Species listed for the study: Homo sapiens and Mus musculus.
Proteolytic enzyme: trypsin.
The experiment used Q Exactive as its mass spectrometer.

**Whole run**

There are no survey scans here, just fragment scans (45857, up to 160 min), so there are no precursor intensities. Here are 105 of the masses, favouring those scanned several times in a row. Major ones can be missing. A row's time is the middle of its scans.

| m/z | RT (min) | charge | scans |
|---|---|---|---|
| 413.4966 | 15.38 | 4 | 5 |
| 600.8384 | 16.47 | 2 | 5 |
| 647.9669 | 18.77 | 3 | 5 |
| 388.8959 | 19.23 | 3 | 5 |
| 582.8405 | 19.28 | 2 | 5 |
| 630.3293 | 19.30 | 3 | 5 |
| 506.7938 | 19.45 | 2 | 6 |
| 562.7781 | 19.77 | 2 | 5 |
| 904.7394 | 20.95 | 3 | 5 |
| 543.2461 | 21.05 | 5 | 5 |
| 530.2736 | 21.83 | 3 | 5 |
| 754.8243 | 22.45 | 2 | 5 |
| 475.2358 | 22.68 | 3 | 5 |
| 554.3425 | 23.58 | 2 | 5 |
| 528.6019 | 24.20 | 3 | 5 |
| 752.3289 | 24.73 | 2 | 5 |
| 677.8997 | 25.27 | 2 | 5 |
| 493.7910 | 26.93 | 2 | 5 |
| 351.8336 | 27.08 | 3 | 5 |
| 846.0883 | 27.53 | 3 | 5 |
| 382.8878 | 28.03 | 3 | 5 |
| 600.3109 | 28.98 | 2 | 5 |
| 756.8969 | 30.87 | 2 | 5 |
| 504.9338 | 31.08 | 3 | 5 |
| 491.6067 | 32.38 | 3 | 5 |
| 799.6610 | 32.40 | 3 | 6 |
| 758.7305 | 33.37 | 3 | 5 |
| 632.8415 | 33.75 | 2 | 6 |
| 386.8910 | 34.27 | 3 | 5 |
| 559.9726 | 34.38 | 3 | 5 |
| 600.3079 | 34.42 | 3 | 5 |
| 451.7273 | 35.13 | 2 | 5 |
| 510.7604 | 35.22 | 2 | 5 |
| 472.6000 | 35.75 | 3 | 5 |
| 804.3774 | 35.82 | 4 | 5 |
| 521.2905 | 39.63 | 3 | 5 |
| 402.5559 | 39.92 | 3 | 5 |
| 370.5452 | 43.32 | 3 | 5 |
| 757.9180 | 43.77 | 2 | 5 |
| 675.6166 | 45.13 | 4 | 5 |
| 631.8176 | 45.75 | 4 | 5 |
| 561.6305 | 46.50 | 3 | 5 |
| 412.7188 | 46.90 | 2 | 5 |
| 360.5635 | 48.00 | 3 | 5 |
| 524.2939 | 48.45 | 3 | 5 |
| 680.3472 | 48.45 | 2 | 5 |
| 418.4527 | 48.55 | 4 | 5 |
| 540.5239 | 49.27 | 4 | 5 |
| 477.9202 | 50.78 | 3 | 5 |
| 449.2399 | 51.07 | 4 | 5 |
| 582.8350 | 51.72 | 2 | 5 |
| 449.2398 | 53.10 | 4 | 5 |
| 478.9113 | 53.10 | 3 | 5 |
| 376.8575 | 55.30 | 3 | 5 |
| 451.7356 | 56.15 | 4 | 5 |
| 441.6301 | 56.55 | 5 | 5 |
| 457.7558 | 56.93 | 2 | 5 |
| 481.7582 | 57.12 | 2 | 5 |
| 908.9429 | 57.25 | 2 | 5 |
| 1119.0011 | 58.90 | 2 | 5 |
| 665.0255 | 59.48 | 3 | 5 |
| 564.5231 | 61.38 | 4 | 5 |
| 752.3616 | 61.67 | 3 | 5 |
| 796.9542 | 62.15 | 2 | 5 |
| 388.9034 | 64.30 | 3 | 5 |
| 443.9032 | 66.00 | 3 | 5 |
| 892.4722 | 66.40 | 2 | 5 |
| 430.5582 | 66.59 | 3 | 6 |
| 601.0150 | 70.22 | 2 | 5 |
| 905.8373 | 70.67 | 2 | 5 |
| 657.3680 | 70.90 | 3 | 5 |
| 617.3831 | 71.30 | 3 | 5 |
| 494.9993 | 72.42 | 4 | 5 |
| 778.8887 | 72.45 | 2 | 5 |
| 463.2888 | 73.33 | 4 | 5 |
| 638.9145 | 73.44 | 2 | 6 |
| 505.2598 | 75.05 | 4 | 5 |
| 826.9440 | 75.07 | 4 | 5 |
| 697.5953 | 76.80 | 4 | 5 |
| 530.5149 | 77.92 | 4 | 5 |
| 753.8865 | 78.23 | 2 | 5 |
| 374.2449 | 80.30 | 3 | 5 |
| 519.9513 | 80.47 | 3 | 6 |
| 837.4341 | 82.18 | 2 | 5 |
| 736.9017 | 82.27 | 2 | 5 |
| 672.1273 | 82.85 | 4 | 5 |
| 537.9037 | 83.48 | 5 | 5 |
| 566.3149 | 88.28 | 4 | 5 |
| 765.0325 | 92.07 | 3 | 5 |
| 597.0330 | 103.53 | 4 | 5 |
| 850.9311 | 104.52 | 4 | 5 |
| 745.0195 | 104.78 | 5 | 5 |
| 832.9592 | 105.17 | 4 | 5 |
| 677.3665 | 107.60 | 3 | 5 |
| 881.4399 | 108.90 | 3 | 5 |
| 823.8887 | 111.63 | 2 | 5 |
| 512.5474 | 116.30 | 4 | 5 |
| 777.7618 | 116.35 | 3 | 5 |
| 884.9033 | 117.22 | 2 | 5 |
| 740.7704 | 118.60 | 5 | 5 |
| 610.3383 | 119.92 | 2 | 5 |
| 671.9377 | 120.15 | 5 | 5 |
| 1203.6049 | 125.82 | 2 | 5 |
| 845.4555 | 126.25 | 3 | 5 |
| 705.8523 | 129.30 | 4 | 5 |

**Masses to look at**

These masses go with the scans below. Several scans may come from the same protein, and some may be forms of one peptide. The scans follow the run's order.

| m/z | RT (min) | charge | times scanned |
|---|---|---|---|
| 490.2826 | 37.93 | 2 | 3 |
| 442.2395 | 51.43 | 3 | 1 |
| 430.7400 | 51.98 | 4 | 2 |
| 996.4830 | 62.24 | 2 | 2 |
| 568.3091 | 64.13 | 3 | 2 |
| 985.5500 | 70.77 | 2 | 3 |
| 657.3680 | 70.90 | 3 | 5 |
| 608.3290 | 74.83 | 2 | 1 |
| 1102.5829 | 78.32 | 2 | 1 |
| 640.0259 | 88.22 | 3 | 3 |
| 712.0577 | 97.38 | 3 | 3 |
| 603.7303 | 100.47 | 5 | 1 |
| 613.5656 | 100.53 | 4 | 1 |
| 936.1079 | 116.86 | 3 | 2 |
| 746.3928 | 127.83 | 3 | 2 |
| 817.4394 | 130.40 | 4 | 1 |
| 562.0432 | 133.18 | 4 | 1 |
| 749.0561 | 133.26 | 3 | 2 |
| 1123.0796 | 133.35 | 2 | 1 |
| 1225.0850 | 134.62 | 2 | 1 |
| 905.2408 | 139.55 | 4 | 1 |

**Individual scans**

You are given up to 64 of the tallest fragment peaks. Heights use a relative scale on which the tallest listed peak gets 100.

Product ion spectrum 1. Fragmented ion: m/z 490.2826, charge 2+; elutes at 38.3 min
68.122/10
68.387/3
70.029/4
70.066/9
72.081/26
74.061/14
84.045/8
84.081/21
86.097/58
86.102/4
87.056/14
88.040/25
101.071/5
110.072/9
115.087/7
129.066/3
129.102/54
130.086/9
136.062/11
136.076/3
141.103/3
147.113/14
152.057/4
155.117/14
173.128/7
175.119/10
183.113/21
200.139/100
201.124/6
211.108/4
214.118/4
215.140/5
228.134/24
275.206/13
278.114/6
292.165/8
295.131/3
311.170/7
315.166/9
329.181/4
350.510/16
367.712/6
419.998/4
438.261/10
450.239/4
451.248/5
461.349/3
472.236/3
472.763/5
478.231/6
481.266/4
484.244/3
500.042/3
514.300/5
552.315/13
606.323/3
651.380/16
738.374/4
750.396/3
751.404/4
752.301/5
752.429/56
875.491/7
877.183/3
Assigned peaks:
72.081 Imm-V
74.061 Imm-T
84.081 Imm-K-NH3
86.097 Imm-L/I
87.056 a1
129.102 y1-H2O
130.086 y1-NH3
136.076 Imm-Y
147.113 y1
173.128 internal-TV-CO
183.113 internal-TV-H2O
200.139 a2
201.124 internal-TV
211.108 b2-NH3
214.118 internal-VN
215.140 internal-LT
228.134 b2
275.206 y2
278.114 internal-NY
292.165 internal-YK
311.170 b3-H2O
315.166 internal-TVN
329.181 b3
367.712 y6-H2O²⁺
478.231 internal-TVNY
552.315 y4
651.380 y5
752.429 y6
Hits:
1) NLTVNYKK, near certain
Protein: Sulfide:quinone oxidoreductase, mitochondrial (SQOR, Q9Y6N5)

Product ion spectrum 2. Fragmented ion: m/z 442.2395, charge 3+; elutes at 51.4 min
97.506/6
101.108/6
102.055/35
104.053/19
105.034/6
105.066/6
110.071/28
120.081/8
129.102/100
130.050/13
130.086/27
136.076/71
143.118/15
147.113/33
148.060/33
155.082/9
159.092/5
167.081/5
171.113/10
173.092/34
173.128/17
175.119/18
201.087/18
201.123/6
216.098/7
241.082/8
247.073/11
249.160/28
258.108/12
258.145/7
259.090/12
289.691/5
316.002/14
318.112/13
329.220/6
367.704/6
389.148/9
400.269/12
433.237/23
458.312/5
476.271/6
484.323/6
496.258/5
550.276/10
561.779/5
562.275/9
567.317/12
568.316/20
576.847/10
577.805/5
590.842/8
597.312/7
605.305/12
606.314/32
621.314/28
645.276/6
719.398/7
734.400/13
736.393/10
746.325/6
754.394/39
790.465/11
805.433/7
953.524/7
Assigned peaks:
101.108 Imm-K
102.055 Imm-E
129.102 y1-H2O
130.086 y1-NH3
136.076 Imm-Y
143.118 a2
147.113 y1
171.113 b2
258.145 b3
329.220 internal-VKT
476.271 y4
577.805 y10²⁺
597.312 y11-H2O²⁺
606.314 y11²⁺
790.465 y7
953.524 y8
Hits:
1) IGSNYSVKTVEK, very likely
Protein: Sulfide:quinone oxidoreductase, mitochondrial (SQOR, Q9Y6N5)

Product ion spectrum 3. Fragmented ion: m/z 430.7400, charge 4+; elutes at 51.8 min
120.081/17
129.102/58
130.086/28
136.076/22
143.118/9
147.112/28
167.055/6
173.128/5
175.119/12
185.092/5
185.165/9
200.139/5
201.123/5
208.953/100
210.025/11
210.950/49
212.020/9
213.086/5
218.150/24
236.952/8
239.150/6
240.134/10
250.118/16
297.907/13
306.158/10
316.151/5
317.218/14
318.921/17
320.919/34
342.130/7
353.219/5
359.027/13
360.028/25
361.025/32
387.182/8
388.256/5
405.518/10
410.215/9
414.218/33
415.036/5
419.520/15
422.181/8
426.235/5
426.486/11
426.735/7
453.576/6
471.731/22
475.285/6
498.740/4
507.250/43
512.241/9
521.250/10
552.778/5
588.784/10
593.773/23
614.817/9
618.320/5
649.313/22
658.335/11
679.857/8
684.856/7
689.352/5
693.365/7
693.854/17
Assigned peaks:
120.081 b2-H2O²⁺
129.102 y1-H2O
130.086 y1-NH3
147.112 y1
200.139 y2-H2O
201.123 y2-NH3
218.150 y2
239.150 b2-H2O
240.134 b2-NH3
306.158 b5-NH3²⁺
317.218 y3
353.219 b3-NH3
388.256 y4
426.235 precursor-H2O⁴⁺
426.486 precursor-NH3⁴⁺
426.735 precursor-NH3⁴⁺ M+1
475.285 y5
614.817 b10-NH3²⁺
658.335 b11-NH3²⁺
693.365 b12-H2O²⁺
693.854 b12-NH3²⁺
Hits:
1) QKLEEKRAFDSAVAK, very likely
Protein: MICOS complex subunit MIC60 (IMMT, Q16891)

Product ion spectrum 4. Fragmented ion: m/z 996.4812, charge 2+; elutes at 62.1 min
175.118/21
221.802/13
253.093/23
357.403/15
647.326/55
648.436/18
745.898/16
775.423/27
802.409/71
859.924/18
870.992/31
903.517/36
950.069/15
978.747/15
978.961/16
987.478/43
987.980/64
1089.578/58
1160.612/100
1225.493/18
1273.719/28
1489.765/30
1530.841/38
Assigned peaks:
175.118 y1
647.326 y5
775.423 y6
802.409 y14²⁺
859.924 y15²⁺
903.517 y7
987.478 precursor-H2O²⁺
987.980 precursor-NH3²⁺
1089.578 y9
1160.612 y10
1273.719 y11
1489.765 y13
Hits:
1) AAMDNSEIAGEKKSAQWR, near certain
Protein: MICOS complex subunit MIC60 (IMMT, Q16891)

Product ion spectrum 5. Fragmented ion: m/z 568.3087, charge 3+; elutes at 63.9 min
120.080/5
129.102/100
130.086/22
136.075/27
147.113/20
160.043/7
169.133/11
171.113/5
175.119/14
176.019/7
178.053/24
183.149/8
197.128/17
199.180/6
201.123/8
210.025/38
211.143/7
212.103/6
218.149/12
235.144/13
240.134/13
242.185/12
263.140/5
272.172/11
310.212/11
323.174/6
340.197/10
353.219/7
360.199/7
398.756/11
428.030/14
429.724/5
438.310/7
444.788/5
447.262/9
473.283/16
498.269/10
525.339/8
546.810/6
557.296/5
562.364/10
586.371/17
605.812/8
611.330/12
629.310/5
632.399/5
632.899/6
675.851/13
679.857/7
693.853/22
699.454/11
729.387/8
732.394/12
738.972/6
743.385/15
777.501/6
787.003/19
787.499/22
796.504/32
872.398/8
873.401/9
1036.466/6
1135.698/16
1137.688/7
Assigned peaks:
120.080 Imm-F
129.102 y1-H2O
130.086 y1-NH3
147.113 y1
201.123 y2-NH3
218.149 y2
240.134 b2
353.219 b3
546.810 y10²⁺
605.812 b10-H2O²⁺
611.330 y11²⁺
675.851 y12²⁺
693.853 b12²⁺
732.394 y13²⁺
743.385 b13²⁺
Hits:
1) (-17.03)-QKLEEKRAFDSAVAK, near certain
Protein: MICOS complex subunit MIC60 (IMMT, Q16891)
Probable co-eluting peptide: KPVLKPNKPLILANR/3 at m/z 567.70, with y1 175.119, y3 360.199, y4 473.283, y6 699.454, b7 777.501, y7 796.504, y10 1135.698

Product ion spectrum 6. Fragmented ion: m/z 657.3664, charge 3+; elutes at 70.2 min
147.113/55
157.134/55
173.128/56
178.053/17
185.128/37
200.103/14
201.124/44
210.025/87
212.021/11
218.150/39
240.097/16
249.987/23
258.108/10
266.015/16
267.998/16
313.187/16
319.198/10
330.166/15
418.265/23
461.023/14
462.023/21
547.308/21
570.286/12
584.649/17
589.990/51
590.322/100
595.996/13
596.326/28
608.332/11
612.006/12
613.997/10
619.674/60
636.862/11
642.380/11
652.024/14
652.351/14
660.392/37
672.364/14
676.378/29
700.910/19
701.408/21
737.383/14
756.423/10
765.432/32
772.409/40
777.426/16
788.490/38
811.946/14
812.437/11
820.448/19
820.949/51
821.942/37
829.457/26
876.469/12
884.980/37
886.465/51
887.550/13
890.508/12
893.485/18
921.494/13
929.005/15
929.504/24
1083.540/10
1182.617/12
Assigned peaks:
147.113 y1
157.134 a2
185.128 b2
200.103 internal-AQ
201.124 y2-NH3
218.150 y2
240.097 internal-QE-H2O
258.108 internal-QE
313.187 b3
330.166 internal-IES
418.265 y4
547.308 y5
570.286 b5
595.996 y15³⁺
619.674 y16³⁺
636.862 y11²⁺
642.380 y6-H2O
660.392 y6
700.910 y12²⁺
701.408 y12²⁺ M+1
756.423 y13-H2O²⁺
765.432 y13²⁺
788.490 y7
820.949 y14-NH3²⁺
829.457 y14²⁺
884.980 y15-NH3²⁺
887.550 y8
893.485 y15²⁺
929.005 y16²⁺
929.504 y16²⁺ M+1
1083.540 b9
1182.617 b10
Hits:
1) LAQQEKQEQVKIESLAK, near certain
Protein: MICOS complex subunit MIC60 (IMMT, Q16891)

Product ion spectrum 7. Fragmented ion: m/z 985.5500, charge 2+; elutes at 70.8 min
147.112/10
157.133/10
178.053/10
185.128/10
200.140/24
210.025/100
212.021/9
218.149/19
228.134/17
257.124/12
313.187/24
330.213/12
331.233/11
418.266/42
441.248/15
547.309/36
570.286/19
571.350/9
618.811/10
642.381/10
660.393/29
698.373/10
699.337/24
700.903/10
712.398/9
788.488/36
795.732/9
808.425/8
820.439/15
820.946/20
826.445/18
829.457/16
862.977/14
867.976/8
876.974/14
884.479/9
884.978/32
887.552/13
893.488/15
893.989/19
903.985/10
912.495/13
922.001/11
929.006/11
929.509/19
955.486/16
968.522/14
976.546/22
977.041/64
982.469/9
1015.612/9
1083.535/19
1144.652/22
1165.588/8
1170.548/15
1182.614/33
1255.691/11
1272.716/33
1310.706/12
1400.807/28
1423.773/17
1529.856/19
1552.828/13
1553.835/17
Same neutral mass as scan 6, at another charge. The peaks in common include that scan's y5, y6, y7, y8, y12²⁺, y14²⁺, y15²⁺ and y16²⁺.
Assigned peaks:
147.112 y1
157.133 a2
185.128 b2
200.140 y2-H2O
218.149 y2
228.134 internal-QV
257.124 internal-QQ
313.187 b3
331.233 y3
418.266 y4
441.248 b4
547.309 y5
570.286 b5
642.381 y6-H2O
660.393 y6
698.373 b6
700.903 y12²⁺
712.398 b12²⁺
788.488 y7
808.425 b7-H2O
820.439 b14²⁺
820.946 y14-NH3²⁺
826.445 b7
829.457 y14²⁺
867.976 b15-H2O²⁺
876.974 b15²⁺
884.479 y15-H2O²⁺
884.978 y15-NH3²⁺
887.552 y8
893.488 y15²⁺
893.989 y15²⁺ M+1
903.985 b16-NH3²⁺
912.495 b16²⁺
929.006 y16²⁺
929.509 y16²⁺ M+1
955.486 b8
976.546 precursor-H2O²⁺
977.041 precursor-NH3²⁺
1015.612 y9
1083.535 b9
1144.652 y10
1165.588 b10-NH3
1182.614 b10
1255.691 y11-NH3
1272.716 y11
1310.706 b11
1400.807 y12
1423.773 b12
1529.856 y13
1552.828 b13
1553.835 b13 M+1
Hits:
1) LAQQEKQEQVKIESLAK, near certain
Protein: MICOS complex subunit MIC60 (IMMT, Q16891)

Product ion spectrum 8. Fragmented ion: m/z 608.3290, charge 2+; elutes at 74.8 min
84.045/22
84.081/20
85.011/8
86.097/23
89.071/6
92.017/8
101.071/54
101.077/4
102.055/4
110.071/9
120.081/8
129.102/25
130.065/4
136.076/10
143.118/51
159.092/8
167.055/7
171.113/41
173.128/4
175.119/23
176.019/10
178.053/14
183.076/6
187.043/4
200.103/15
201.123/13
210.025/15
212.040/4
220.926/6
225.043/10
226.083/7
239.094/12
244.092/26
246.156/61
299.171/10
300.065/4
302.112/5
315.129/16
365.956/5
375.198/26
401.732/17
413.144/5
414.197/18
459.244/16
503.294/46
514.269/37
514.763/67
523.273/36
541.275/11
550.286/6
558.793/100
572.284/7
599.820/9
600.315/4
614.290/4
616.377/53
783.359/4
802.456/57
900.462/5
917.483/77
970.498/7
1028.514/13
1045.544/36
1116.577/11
Assigned peaks:
84.045 Imm-E-H2O
84.081 Imm-K-NH3
86.097 Imm-L/I
101.071 Imm-Q
102.055 Imm-E
143.118 a2
159.092 Imm-W
171.113 b2
175.119 y1
200.103 internal-AQ
244.092 internal-QD
246.156 y2
299.171 b3
302.112 internal-DW
315.129 internal-AQD
375.198 y3
401.732 y6²⁺
414.197 b4
459.244 y7²⁺
503.294 y4
514.269 y8-H2O²⁺
514.763 y8-NH3²⁺
523.273 y8²⁺
558.793 y9²⁺
616.377 y5
802.456 y6
900.462 y7-NH3
917.483 y7
970.498 b8
1028.514 y8-NH3
1045.544 y8
1116.577 y9
Hits:
1) VAQDWLKEAR, near certain
Protein: MICOS complex subunit MIC60 (IMMT, Q16891)

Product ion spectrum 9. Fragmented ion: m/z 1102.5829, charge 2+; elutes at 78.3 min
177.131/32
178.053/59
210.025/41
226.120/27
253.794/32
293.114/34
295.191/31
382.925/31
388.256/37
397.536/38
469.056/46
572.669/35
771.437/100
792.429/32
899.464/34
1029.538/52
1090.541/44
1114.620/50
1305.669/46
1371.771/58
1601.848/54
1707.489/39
Assigned peaks:
226.120 internal-QP
388.256 y3
771.437 y7
792.429 y14-H2O²⁺
1029.538 b19²⁺
1090.541 b10
1114.620 y10
1305.669 b12
1371.771 y12
1601.848 b15
Hits:
1) ISSVSEVMKESKQPASQLQK, very likely
Protein: MICOS complex subunit MIC60 (IMMT, Q16891)

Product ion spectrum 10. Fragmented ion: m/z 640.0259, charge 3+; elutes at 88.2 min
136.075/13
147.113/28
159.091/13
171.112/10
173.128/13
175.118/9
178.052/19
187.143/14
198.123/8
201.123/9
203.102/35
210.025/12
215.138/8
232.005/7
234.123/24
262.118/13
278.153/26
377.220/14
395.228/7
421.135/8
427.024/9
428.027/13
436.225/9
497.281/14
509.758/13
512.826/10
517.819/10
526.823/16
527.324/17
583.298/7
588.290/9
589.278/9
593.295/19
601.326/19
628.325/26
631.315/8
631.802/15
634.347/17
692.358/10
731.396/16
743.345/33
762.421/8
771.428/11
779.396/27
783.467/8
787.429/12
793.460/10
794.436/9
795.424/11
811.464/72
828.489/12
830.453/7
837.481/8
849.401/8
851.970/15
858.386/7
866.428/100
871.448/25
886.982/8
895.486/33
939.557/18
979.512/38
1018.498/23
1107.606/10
Assigned peaks:
147.113 y1
173.128 internal-SI-CO
198.123 b2-H2O
201.123 internal-SI
278.153 y2
377.220 y3
517.819 b10-H2O²⁺
526.823 b10²⁺
527.324 b10²⁺ M+1
593.295 y5
601.326 b6
634.347 precursor-NH3³⁺
692.358 y6
731.396 y14²⁺
762.421 b15-H2O²⁺
771.428 b15²⁺
779.396 y7
783.467 a8
793.460 b8-H2O
794.436 b8-NH3
795.424 y15²⁺
811.464 b8
849.401 y8-NH3
851.970 y16²⁺
866.428 y8
886.982 y17-NH3²⁺
895.486 y17²⁺
939.557 b9
979.512 y9
1107.606 y10
Hits:
1) KSIQSGPLKISSVSEVMK, near certain
Protein: MICOS complex subunit MIC60 (IMMT, Q16891)

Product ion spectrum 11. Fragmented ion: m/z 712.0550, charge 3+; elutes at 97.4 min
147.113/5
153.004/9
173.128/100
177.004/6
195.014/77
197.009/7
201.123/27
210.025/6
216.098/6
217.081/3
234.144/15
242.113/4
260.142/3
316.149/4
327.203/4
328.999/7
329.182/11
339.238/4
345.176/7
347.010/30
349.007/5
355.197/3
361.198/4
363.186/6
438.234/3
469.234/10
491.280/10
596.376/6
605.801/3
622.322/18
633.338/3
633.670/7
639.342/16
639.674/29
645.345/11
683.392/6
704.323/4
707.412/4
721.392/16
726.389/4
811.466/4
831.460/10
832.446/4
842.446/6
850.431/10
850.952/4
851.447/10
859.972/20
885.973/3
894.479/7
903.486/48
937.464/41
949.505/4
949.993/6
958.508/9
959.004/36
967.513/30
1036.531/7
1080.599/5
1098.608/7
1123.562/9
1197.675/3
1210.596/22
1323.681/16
Assigned peaks:
147.113 y1
173.128 a2
201.123 b2
216.098 internal-QS
217.081 internal-SE
234.144 y2
242.113 internal-SGP
260.142 internal-MK
316.149 internal-VSE
329.182 b3
339.238 internal-PLK
345.176 y3-H2O
355.197 internal-SGPL
361.198 y6²⁺
363.186 y3
469.234 y8²⁺
491.280 y4
605.801 y11²⁺
622.322 y5
645.345 y18³⁺
721.392 y6
726.389 y13²⁺
811.466 b8
831.460 y15²⁺
850.431 y7
859.972 y16²⁺
894.479 y17-H2O²⁺
903.486 y17²⁺
937.464 y8
958.508 y18-H2O²⁺
959.004 y18-NH3²⁺
967.513 y18²⁺
1036.531 y9
1080.599 b11-H2O
1098.608 b11
1123.562 y10
1197.675 b12
1210.596 y11
1323.681 y12
Hits:
1) SIQSGPLKISSVSEVMKESK, near certain
Protein: MICOS complex subunit MIC60 (IMMT, Q16891)

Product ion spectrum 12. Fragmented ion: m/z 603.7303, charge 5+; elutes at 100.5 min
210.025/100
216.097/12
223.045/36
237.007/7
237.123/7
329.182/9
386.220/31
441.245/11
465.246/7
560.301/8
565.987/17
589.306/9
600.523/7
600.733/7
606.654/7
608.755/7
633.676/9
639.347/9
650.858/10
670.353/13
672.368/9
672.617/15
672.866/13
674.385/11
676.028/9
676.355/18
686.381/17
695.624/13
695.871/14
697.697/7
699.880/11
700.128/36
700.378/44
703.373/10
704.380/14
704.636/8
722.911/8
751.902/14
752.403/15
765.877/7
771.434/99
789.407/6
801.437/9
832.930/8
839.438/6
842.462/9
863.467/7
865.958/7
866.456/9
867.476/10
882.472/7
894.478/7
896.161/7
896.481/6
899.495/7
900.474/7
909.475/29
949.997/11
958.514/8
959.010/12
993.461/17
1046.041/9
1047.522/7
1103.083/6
Relative to scan 11, this peptide measures about 880.47 Da heavier. The peaks in common include that scan's b3. Shifted by that mass, divided by the ion's charge: scan 11's y6²⁺ to 801.437 (y14²⁺ here), y8²⁺ to 909.475 (y16²⁺ here), y11²⁺ to 1046.041 (y19²⁺ here).
Assigned peaks:
329.182 b3
386.220 y7²⁺
441.245 y8-H2O²⁺
606.654 y16³⁺
674.385 y6
686.381 y12²⁺
697.697 y19³⁺
751.902 y13²⁺
752.403 y13²⁺ M+1
771.434 y7
801.437 y14²⁺
865.958 y15²⁺
866.456 y15²⁺ M+1
882.472 y8-NH3
896.161 y25³⁺
899.495 y8
900.474 y16-H2O²⁺
909.475 y16²⁺
949.997 y17-H2O²⁺
959.010 y17²⁺
1046.041 y19²⁺
Hits:
1) SIQSGPLKISSVSEVMKESKQPASQLQK, very likely
Protein: MICOS complex subunit MIC60 (IMMT, Q16891)

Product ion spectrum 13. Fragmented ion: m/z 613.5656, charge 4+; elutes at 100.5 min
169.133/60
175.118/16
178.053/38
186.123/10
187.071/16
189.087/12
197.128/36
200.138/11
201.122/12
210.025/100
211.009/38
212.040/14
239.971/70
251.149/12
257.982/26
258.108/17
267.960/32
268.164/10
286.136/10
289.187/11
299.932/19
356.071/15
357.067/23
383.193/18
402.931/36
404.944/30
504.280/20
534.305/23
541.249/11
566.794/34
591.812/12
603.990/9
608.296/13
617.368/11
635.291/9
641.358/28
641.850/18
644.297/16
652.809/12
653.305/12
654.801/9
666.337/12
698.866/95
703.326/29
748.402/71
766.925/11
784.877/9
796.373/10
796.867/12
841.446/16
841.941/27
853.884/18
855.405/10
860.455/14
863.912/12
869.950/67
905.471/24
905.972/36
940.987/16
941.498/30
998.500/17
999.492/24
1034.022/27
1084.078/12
Assigned peaks:
175.118 y1
189.087 b2
258.108 internal-ADA
268.164 internal-PVA
286.136 b3
383.193 internal-PVAD
534.305 y8²⁺
591.812 y9²⁺
603.990 y15³⁺
641.358 y10²⁺
698.866 y11²⁺
748.402 y12²⁺
841.446 y13²⁺
841.941 y13²⁺ M+1
869.950 y14²⁺
905.471 y15²⁺
905.972 y15²⁺ M+1
940.987 y16²⁺
998.500 y17²⁺
1034.022 y18²⁺
Hits:
1) TSPVADAAGWVDVDKETLQHRR, near certain
Protein: Sulfide:quinone oxidoreductase, mitochondrial (SQOR, Q9Y6N5)
Probable co-eluting peptide: KIFDLQDWTQEDERDKDAAK/4 at m/z 613.55, with y3 289.187, b4 504.280, b5 617.368, b7 860.455

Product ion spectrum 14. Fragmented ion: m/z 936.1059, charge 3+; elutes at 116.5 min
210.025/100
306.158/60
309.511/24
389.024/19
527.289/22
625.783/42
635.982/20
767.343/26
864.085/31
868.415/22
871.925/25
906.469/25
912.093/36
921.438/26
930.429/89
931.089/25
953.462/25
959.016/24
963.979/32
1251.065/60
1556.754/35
Assigned peaks:
306.158 y2
625.783 y10²⁺
864.085 y21³⁺
906.469 b15²⁺
930.429 precursor-NH3³⁺
953.462 y15²⁺
963.979 b16²⁺
1251.065 b21²⁺
1556.754 b13
Hits:
1) SEIQAEQDRKIEEVRDAMENEMR, toss-up
Protein: MICOS complex subunit MIC60 (IMMT, Q16891), if the peptide is right

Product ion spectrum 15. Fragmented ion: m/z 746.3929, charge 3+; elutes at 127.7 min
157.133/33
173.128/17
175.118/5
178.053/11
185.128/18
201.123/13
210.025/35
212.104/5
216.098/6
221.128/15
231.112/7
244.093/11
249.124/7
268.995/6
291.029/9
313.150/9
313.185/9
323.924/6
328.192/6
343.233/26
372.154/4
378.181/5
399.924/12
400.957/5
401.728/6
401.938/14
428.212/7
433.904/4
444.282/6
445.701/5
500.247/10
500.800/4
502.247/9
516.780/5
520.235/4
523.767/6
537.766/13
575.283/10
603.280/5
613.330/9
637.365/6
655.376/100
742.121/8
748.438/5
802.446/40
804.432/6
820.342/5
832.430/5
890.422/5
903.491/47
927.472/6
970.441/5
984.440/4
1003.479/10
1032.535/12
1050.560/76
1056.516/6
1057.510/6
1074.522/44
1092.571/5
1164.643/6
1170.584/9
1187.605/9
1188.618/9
Assigned peaks:
157.133 a2
185.128 b2
212.104 internal-PN
216.098 internal-NT
221.128 internal-FT-CO
231.112 internal-FT-H2O
244.093 internal-QD
249.124 internal-FT
313.150 internal-PNT
313.185 b3
328.192 y6²⁺
343.233 y3
372.154 internal-EGNA
401.728 y7²⁺
428.212 b4
444.282 y4
502.247 b9²⁺
516.780 y9-H2O²⁺
537.766 b10²⁺
575.283 b5
637.365 y6-H2O
655.376 y6
802.446 y7
832.430 b7
903.491 y8
1003.479 b9
1050.560 y9
1056.516 b10-H2O
1057.510 b10-H2O M+1
1074.522 b10
1170.584 b11-NH3
1187.605 b11
1188.618 b11 M+1
Hits:
1) ALQDFKEGNAIFTFPNTPVK, near certain
Protein: Sulfide:quinone oxidoreductase, mitochondrial (SQOR, Q9Y6N5)

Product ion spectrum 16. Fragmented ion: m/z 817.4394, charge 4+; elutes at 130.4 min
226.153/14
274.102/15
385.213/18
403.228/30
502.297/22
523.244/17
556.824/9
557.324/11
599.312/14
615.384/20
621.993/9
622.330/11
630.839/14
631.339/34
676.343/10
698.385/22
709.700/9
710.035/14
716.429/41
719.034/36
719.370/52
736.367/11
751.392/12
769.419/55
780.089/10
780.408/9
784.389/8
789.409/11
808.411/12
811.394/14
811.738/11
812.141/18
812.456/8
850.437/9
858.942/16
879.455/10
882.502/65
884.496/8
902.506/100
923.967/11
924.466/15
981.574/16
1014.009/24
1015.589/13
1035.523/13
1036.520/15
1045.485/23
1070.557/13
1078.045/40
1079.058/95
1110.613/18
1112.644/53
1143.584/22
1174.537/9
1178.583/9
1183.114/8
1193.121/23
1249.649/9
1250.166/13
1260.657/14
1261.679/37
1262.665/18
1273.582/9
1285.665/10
Assigned peaks:
385.213 b8²⁺
403.228 y5
502.297 y6
556.824 y11²⁺
557.324 y11²⁺ M+1
599.312 b6
615.384 y7
621.993 b17³⁺
622.330 b17³⁺ M+1
676.343 b18³⁺
698.385 b7
716.429 y8
719.034 b19³⁺
719.370 b19³⁺ M+1
751.392 b20³⁺
769.419 b8
850.437 b16-NH3²⁺
882.502 b9
884.496 y9-H2O
902.506 y9
923.967 b17-NH3²⁺
924.466 b17-NH3²⁺ M+1
981.574 b10
1014.009 b18²⁺
1015.589 y10
1070.557 y19-NH3²⁺
1078.045 b19²⁺
1079.058 y19²⁺
1110.613 b11
1112.644 y11
1143.584 y20²⁺
1183.114 b21²⁺
1193.121 y21²⁺
1249.649 y22²⁺
Hits:
1) KVGAENVAIVEPSERHFYQPIWTLVGAGAK, near certain
Protein: Sulfide:quinone oxidoreductase, mitochondrial (SQOR, Q9Y6N5)

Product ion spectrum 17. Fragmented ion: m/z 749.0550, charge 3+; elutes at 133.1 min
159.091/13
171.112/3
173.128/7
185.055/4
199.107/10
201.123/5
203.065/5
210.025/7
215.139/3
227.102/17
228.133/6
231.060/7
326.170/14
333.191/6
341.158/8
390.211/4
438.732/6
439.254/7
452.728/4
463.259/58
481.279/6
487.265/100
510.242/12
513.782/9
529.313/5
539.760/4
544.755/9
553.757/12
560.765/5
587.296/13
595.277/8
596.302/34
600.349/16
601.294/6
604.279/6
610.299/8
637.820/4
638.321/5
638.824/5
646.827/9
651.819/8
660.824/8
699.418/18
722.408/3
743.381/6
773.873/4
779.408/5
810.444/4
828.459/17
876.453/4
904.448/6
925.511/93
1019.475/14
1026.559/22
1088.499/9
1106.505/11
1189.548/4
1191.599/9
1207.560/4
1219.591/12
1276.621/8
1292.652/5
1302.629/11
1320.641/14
Assigned peaks:
159.091 Imm-W
171.112 internal-TP-CO
173.128 internal-SI-CO
199.107 internal-TP
201.123 internal-SI
203.065 a2
215.139 internal-IT
227.102 internal-PE
231.060 b2
326.170 internal-PEV
333.191 y2
341.158 internal-PGW
390.211 y3
439.254 internal-PEVL
452.728 b7²⁺
463.259 y8²⁺
487.265 y4
510.242 b8²⁺
513.782 y9²⁺
544.755 b9-H2O²⁺
553.757 b9²⁺
600.349 y5
601.294 b10-H2O²⁺
610.299 b10²⁺
651.819 b11-H2O²⁺
660.824 b11²⁺
699.418 y6
743.381 precursor-NH3³⁺
773.873 b13²⁺
810.444 y7-H2O
828.459 y7
876.453 a7
904.448 b7
925.511 y8
1019.475 b8
1026.559 y9
1088.499 b9-H2O
1106.505 b9
1191.599 a10
1219.591 b10
1292.652 a11
1302.629 b11-H2O
1320.641 b11
Hits:
1) DDFKRELDSITPEVLPGWK, near certain
Protein: MICOS complex subunit MIC60 (IMMT, Q16891)

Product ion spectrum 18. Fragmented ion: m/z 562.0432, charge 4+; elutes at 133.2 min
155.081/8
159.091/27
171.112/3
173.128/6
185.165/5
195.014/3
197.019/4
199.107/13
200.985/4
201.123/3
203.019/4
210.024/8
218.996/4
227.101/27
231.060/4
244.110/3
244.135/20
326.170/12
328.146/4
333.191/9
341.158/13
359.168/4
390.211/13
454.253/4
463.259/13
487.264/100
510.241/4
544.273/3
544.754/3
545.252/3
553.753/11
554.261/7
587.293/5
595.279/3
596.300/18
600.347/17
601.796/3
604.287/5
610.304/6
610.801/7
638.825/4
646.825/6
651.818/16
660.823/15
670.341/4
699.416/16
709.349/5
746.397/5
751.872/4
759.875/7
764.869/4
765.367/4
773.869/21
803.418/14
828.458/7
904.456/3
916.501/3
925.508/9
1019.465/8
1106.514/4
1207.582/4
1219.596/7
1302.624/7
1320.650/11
Same neutral mass as scan 17, in a different charge state and at about the same time. The peaks in common include scan 17's y2, y3, y4, y5, y6, y7, y8 and y8²⁺.
Assigned peaks:
155.081 internal-PG
159.091 Imm-W
171.112 internal-TP-CO
173.128 internal-SI-CO
199.107 internal-TP
201.123 internal-SI
227.101 internal-PE
231.060 b2
244.135 y4²⁺
326.170 internal-PEV
328.146 internal-TPE
333.191 y2
341.158 internal-PGW
390.211 y3
454.253 y8-H2O²⁺
463.259 y8²⁺
487.264 y4
510.241 b8²⁺
544.754 b9-H2O²⁺
545.252 b9-H2O²⁺ M+1
553.753 b9²⁺
600.347 y5
610.304 b10²⁺
610.801 b10²⁺ M+1
651.818 b11-H2O²⁺
660.823 b11²⁺
699.416 y6
709.349 b12²⁺
764.869 b13-H2O²⁺
765.367 b13-H2O²⁺ M+1
773.869 b13²⁺
828.458 y7
904.456 b7
925.508 y8
1106.514 b9
1219.596 b10
1302.624 b11-H2O
Hits:
1) DDFKRELDSITPEVLPGWK, near certain
Protein: MICOS complex subunit MIC60 (IMMT, Q16891)

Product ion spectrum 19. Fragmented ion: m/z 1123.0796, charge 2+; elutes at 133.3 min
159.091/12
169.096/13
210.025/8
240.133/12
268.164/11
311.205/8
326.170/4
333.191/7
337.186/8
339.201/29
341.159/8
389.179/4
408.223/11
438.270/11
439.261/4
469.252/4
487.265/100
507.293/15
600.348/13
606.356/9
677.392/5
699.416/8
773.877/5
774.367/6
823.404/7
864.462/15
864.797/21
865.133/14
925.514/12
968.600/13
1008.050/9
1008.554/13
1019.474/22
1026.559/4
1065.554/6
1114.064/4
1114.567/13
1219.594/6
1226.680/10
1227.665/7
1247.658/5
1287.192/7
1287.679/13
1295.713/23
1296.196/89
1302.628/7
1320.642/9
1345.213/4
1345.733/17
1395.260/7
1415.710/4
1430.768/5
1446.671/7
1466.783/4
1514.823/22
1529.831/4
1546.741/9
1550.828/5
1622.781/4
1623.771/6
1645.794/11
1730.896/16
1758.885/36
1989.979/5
The same neutral mass as scan 18, in a different charge state and at about the same time. Shared peaks include scan 18's b10, b13²⁺, y2, y4, y5, y6 and y8.
Assigned peaks:
159.091 Imm-W
326.170 internal-PEV
333.191 y2
341.159 internal-PGW
469.252 y4-H2O
487.265 y4
600.348 y5
699.416 y6
773.877 b13²⁺
823.404 b14²⁺
925.514 y8
1008.050 y17²⁺
1008.554 y9-H2O
1019.474 b8
1026.559 y9
1065.554 y18²⁺
1114.064 precursor-H2O²⁺
1114.567 precursor-NH3²⁺
1219.594 b10
1226.680 y11
1302.628 b11-H2O
1320.642 b11
1546.741 b13
1645.794 b14
1730.896 a15
1758.885 b15
Hits:
1) DDFKRELDSITPEVLPGWK, near certain
Protein: MICOS complex subunit MIC60 (IMMT, Q16891)
Probable co-eluting peptide: VAPAPAAVVPPTGPGMAPVPTGVFTDIPISNIRR/3 at m/z 1122.62, with b3 268.164, b4 339.201, b6 507.293, b8 677.392, y8 968.600

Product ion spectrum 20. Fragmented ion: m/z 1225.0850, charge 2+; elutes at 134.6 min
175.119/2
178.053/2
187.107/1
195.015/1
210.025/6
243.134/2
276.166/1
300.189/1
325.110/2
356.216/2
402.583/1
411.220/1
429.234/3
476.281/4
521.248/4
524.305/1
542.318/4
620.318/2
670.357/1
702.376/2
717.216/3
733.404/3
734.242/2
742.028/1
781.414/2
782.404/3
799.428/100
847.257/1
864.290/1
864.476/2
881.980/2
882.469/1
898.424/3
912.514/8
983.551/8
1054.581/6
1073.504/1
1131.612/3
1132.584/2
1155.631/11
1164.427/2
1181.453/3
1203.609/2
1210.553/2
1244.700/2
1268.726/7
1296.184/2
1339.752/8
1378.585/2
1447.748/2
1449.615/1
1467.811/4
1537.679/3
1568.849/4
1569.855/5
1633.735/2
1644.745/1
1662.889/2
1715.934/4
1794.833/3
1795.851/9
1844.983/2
Assigned peaks:
175.119 y1
276.166 y2
476.281 y4
702.376 y6
717.216 b7-NH3
734.242 b7
781.414 y7-H2O
782.404 y7-NH3
799.428 y7
864.290 b8-NH3
912.514 y8
983.551 y9
1054.581 y10
1155.631 y11
1164.427 b11-NH3
1181.453 b11
1268.726 y12
1339.752 y13
1467.811 y14
1568.849 y15
1569.855 y15 M+1
1633.735 b16-NH3
1715.934 y16
1844.983 y17
Hits:
1) ANCSDNEFTQALTAAIPPESLTR, near certain
Protein: MICOS complex subunit MIC60 (IMMT, Q16891)

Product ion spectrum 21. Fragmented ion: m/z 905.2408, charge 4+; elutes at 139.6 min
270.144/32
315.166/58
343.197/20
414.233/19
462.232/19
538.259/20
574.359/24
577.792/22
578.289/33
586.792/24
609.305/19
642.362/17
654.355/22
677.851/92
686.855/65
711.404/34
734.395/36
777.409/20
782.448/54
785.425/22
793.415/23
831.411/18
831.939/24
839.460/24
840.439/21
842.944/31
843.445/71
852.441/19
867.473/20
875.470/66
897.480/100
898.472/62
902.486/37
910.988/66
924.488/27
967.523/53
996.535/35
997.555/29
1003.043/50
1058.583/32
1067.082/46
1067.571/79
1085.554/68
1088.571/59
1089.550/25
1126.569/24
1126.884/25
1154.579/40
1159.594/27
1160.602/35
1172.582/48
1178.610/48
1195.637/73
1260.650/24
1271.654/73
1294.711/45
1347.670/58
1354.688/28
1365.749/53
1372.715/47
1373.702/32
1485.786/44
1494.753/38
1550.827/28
Assigned peaks:
315.166 internal-SNI
343.197 internal-TLQ
414.233 internal-TLQA
574.359 y5
577.792 b11-H2O²⁺
578.289 b11-NH3²⁺
586.792 b11²⁺
677.851 b13-H2O²⁺
686.855 b13²⁺
711.404 y6
734.395 b14-H2O²⁺
782.448 y7
785.425 b7
842.944 b16²⁺
875.470 y17²⁺
897.480 y8
902.486 y27³⁺
910.988 y18²⁺
967.523 y19²⁺
996.535 y9
1003.043 y20²⁺
1058.583 y31³⁺
1067.082 y21²⁺
1067.571 y10
1085.554 b10
1154.579 b11-H2O
1172.582 b11
1178.610 y11-NH3
1195.637 y11
1271.654 b12
1294.711 y12
1354.688 b13-H2O
1365.749 y13
1372.715 b13
1485.786 b14
1550.827 y15
Hits:
1) SLEDALRQTASVTLQAIAAQNAAVQAVN(+0.98)AHSNILK, near certain
Protein: MICOS complex subunit MIC60 (IMMT, Q16891)

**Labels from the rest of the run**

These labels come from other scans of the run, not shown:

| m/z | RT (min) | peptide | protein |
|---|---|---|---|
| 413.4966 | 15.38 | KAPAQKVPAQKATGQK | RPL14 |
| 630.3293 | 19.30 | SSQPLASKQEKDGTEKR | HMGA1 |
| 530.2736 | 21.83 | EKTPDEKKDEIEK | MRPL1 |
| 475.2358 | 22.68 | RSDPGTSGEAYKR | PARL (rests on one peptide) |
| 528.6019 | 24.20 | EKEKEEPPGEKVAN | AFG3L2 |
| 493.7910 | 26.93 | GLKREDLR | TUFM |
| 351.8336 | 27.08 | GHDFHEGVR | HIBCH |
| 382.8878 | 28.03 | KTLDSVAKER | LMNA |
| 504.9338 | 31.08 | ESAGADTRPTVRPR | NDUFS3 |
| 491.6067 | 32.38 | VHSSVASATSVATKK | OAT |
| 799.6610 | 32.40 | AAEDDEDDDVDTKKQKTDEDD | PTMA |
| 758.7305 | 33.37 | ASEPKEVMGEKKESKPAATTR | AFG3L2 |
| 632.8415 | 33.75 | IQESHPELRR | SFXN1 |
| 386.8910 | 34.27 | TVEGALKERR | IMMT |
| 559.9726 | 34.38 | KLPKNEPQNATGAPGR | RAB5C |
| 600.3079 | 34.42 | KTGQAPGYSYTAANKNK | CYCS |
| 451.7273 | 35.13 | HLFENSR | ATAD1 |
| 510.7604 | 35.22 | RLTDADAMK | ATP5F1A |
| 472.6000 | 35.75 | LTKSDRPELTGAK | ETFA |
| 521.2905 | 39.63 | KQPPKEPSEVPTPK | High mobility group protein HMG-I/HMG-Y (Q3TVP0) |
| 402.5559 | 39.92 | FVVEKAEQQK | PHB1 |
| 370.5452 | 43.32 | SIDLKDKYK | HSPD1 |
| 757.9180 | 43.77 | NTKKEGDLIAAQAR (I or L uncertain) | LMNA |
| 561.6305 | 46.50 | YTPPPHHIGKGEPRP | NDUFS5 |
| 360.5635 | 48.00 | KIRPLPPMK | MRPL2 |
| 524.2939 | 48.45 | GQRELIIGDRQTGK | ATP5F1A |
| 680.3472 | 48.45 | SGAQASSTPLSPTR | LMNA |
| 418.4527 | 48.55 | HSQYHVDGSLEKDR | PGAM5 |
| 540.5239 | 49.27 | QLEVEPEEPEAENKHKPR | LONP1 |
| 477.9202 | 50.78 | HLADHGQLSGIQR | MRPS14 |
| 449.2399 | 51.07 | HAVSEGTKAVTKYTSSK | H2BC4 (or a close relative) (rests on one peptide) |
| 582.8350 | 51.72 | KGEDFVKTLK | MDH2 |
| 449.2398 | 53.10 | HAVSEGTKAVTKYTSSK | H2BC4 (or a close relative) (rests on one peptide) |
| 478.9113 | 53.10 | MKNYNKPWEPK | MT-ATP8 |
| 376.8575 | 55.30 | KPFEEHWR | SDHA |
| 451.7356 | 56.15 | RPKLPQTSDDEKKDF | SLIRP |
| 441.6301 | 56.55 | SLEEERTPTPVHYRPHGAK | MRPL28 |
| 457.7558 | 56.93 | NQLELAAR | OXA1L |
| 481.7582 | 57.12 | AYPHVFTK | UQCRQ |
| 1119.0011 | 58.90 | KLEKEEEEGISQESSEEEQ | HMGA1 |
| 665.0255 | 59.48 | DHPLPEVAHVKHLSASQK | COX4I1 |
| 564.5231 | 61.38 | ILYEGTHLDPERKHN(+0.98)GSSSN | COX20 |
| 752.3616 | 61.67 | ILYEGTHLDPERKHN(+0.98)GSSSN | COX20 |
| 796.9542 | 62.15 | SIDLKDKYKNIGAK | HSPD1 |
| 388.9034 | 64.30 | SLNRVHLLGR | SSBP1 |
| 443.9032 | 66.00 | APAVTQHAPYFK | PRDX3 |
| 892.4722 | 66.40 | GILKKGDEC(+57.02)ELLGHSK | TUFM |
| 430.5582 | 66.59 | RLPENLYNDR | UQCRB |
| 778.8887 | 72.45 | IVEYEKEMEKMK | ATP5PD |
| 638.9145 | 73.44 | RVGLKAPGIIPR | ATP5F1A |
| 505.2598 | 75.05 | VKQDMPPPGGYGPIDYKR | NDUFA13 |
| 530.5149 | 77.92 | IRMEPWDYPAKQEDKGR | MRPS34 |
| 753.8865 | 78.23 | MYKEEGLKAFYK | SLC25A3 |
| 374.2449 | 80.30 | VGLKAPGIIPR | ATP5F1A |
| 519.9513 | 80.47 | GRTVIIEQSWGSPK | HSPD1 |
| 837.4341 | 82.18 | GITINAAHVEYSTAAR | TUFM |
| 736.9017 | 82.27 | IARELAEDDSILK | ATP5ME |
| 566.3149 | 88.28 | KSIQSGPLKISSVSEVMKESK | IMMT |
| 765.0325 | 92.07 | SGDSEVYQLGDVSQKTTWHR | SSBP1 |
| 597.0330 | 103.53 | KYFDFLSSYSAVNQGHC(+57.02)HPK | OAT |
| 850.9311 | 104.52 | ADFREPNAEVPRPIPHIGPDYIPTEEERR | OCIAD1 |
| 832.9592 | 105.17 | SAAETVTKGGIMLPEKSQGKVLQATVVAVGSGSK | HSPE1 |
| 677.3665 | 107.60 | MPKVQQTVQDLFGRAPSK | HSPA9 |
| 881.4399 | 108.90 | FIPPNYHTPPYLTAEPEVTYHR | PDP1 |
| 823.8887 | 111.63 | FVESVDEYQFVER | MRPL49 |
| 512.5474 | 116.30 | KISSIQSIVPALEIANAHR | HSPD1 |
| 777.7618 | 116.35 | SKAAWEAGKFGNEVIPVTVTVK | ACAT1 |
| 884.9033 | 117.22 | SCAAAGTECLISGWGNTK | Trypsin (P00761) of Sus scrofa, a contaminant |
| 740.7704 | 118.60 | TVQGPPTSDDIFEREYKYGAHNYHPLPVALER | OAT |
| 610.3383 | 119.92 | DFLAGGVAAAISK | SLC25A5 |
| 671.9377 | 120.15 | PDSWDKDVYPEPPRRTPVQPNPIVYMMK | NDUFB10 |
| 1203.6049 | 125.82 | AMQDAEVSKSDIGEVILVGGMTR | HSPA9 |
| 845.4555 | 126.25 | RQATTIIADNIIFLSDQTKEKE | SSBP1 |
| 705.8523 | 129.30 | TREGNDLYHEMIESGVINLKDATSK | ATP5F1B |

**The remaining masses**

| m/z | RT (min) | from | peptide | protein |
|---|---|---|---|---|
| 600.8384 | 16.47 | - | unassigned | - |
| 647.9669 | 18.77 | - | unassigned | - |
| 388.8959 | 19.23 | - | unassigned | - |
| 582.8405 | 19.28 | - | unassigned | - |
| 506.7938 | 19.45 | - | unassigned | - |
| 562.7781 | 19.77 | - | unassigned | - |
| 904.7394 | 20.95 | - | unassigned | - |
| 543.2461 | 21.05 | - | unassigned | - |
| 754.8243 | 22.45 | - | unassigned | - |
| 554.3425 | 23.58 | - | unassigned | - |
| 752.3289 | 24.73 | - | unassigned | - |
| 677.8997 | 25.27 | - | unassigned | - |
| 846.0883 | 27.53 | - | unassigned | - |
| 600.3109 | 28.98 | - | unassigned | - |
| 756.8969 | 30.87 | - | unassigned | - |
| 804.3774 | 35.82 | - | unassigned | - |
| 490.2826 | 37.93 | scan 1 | NLTVNYKK | SQOR |
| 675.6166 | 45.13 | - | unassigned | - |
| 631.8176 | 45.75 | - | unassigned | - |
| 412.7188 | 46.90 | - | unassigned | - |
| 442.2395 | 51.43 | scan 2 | IGSNYSVKTVEK | SQOR |
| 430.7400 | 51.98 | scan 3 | QKLEEKRAFDSAVAK | IMMT |
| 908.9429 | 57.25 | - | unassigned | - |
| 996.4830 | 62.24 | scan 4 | AAMDNSEIAGEKKSAQWR | IMMT |
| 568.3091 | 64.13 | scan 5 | (-17.03)-QKLEEKRAFDSAVAK | IMMT |
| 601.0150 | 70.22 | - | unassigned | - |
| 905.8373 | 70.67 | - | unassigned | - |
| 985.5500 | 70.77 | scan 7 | LAQQEKQEQVKIESLAK | IMMT |
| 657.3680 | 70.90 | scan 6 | LAQQEKQEQVKIESLAK | IMMT |
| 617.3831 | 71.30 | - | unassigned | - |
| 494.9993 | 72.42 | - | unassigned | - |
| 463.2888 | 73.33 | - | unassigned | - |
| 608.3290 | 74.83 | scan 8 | VAQDWLKEAR | IMMT |
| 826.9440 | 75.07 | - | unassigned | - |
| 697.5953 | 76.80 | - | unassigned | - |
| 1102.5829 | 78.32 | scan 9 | ISSVSEVMKESKQPASQLQK | IMMT |
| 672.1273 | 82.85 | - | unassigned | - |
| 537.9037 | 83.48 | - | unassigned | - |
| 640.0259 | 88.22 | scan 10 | KSIQSGPLKISSVSEVMK | IMMT |
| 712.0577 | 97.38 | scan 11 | SIQSGPLKISSVSEVMKESK | IMMT |
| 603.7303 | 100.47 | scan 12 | SIQSGPLKISSVSEVMKESKQPASQLQK | IMMT |
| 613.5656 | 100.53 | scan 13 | TSPVADAAGWVDVDKETLQHRR | SQOR |
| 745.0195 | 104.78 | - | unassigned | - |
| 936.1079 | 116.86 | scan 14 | SEIQAEQDRKIEEVRDAMENEMR (uncertain) | IMMT, if the peptide is right |
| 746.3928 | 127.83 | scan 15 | ALQDFKEGNAIFTFPNTPVK | SQOR |
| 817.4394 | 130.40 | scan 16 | KVGAENVAIVEPSERHFYQPIWTLVGAGAK | SQOR |
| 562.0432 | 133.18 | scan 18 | DDFKRELDSITPEVLPGWK | IMMT |
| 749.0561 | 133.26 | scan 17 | DDFKRELDSITPEVLPGWK | IMMT |
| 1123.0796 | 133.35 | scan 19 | DDFKRELDSITPEVLPGWK | IMMT |
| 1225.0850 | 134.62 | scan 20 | ANCSDNEFTQALTAAIPPESLTR | IMMT |
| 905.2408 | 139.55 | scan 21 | SLEDALRQTASVTLQAIAAQNAAVQAVN(+0.98)AHSNILK | IMMT |

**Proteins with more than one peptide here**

- Scans 1, 2, 13, 15 and 16: 5 peptides of Sulfide:quinone oxidoreductase, mitochondrial (SQOR, Q9Y6N5). These scans cover residues 65-94, 166-177, 181-200, 254-261 and 306-327 of its 450 residues.
- Scans 3, 4, 5, 6, 7, 8, 9, 10, 11, 12, 17, 18, 19, 20 and 21: 11 peptides of MICOS complex subunit MIC60 (IMMT, Q16891). These scans cover residues 102-130, 206-275, 367-385, 437-451, 601-623 and 720-729 of its 758 residues. Scan 14 may belong here too.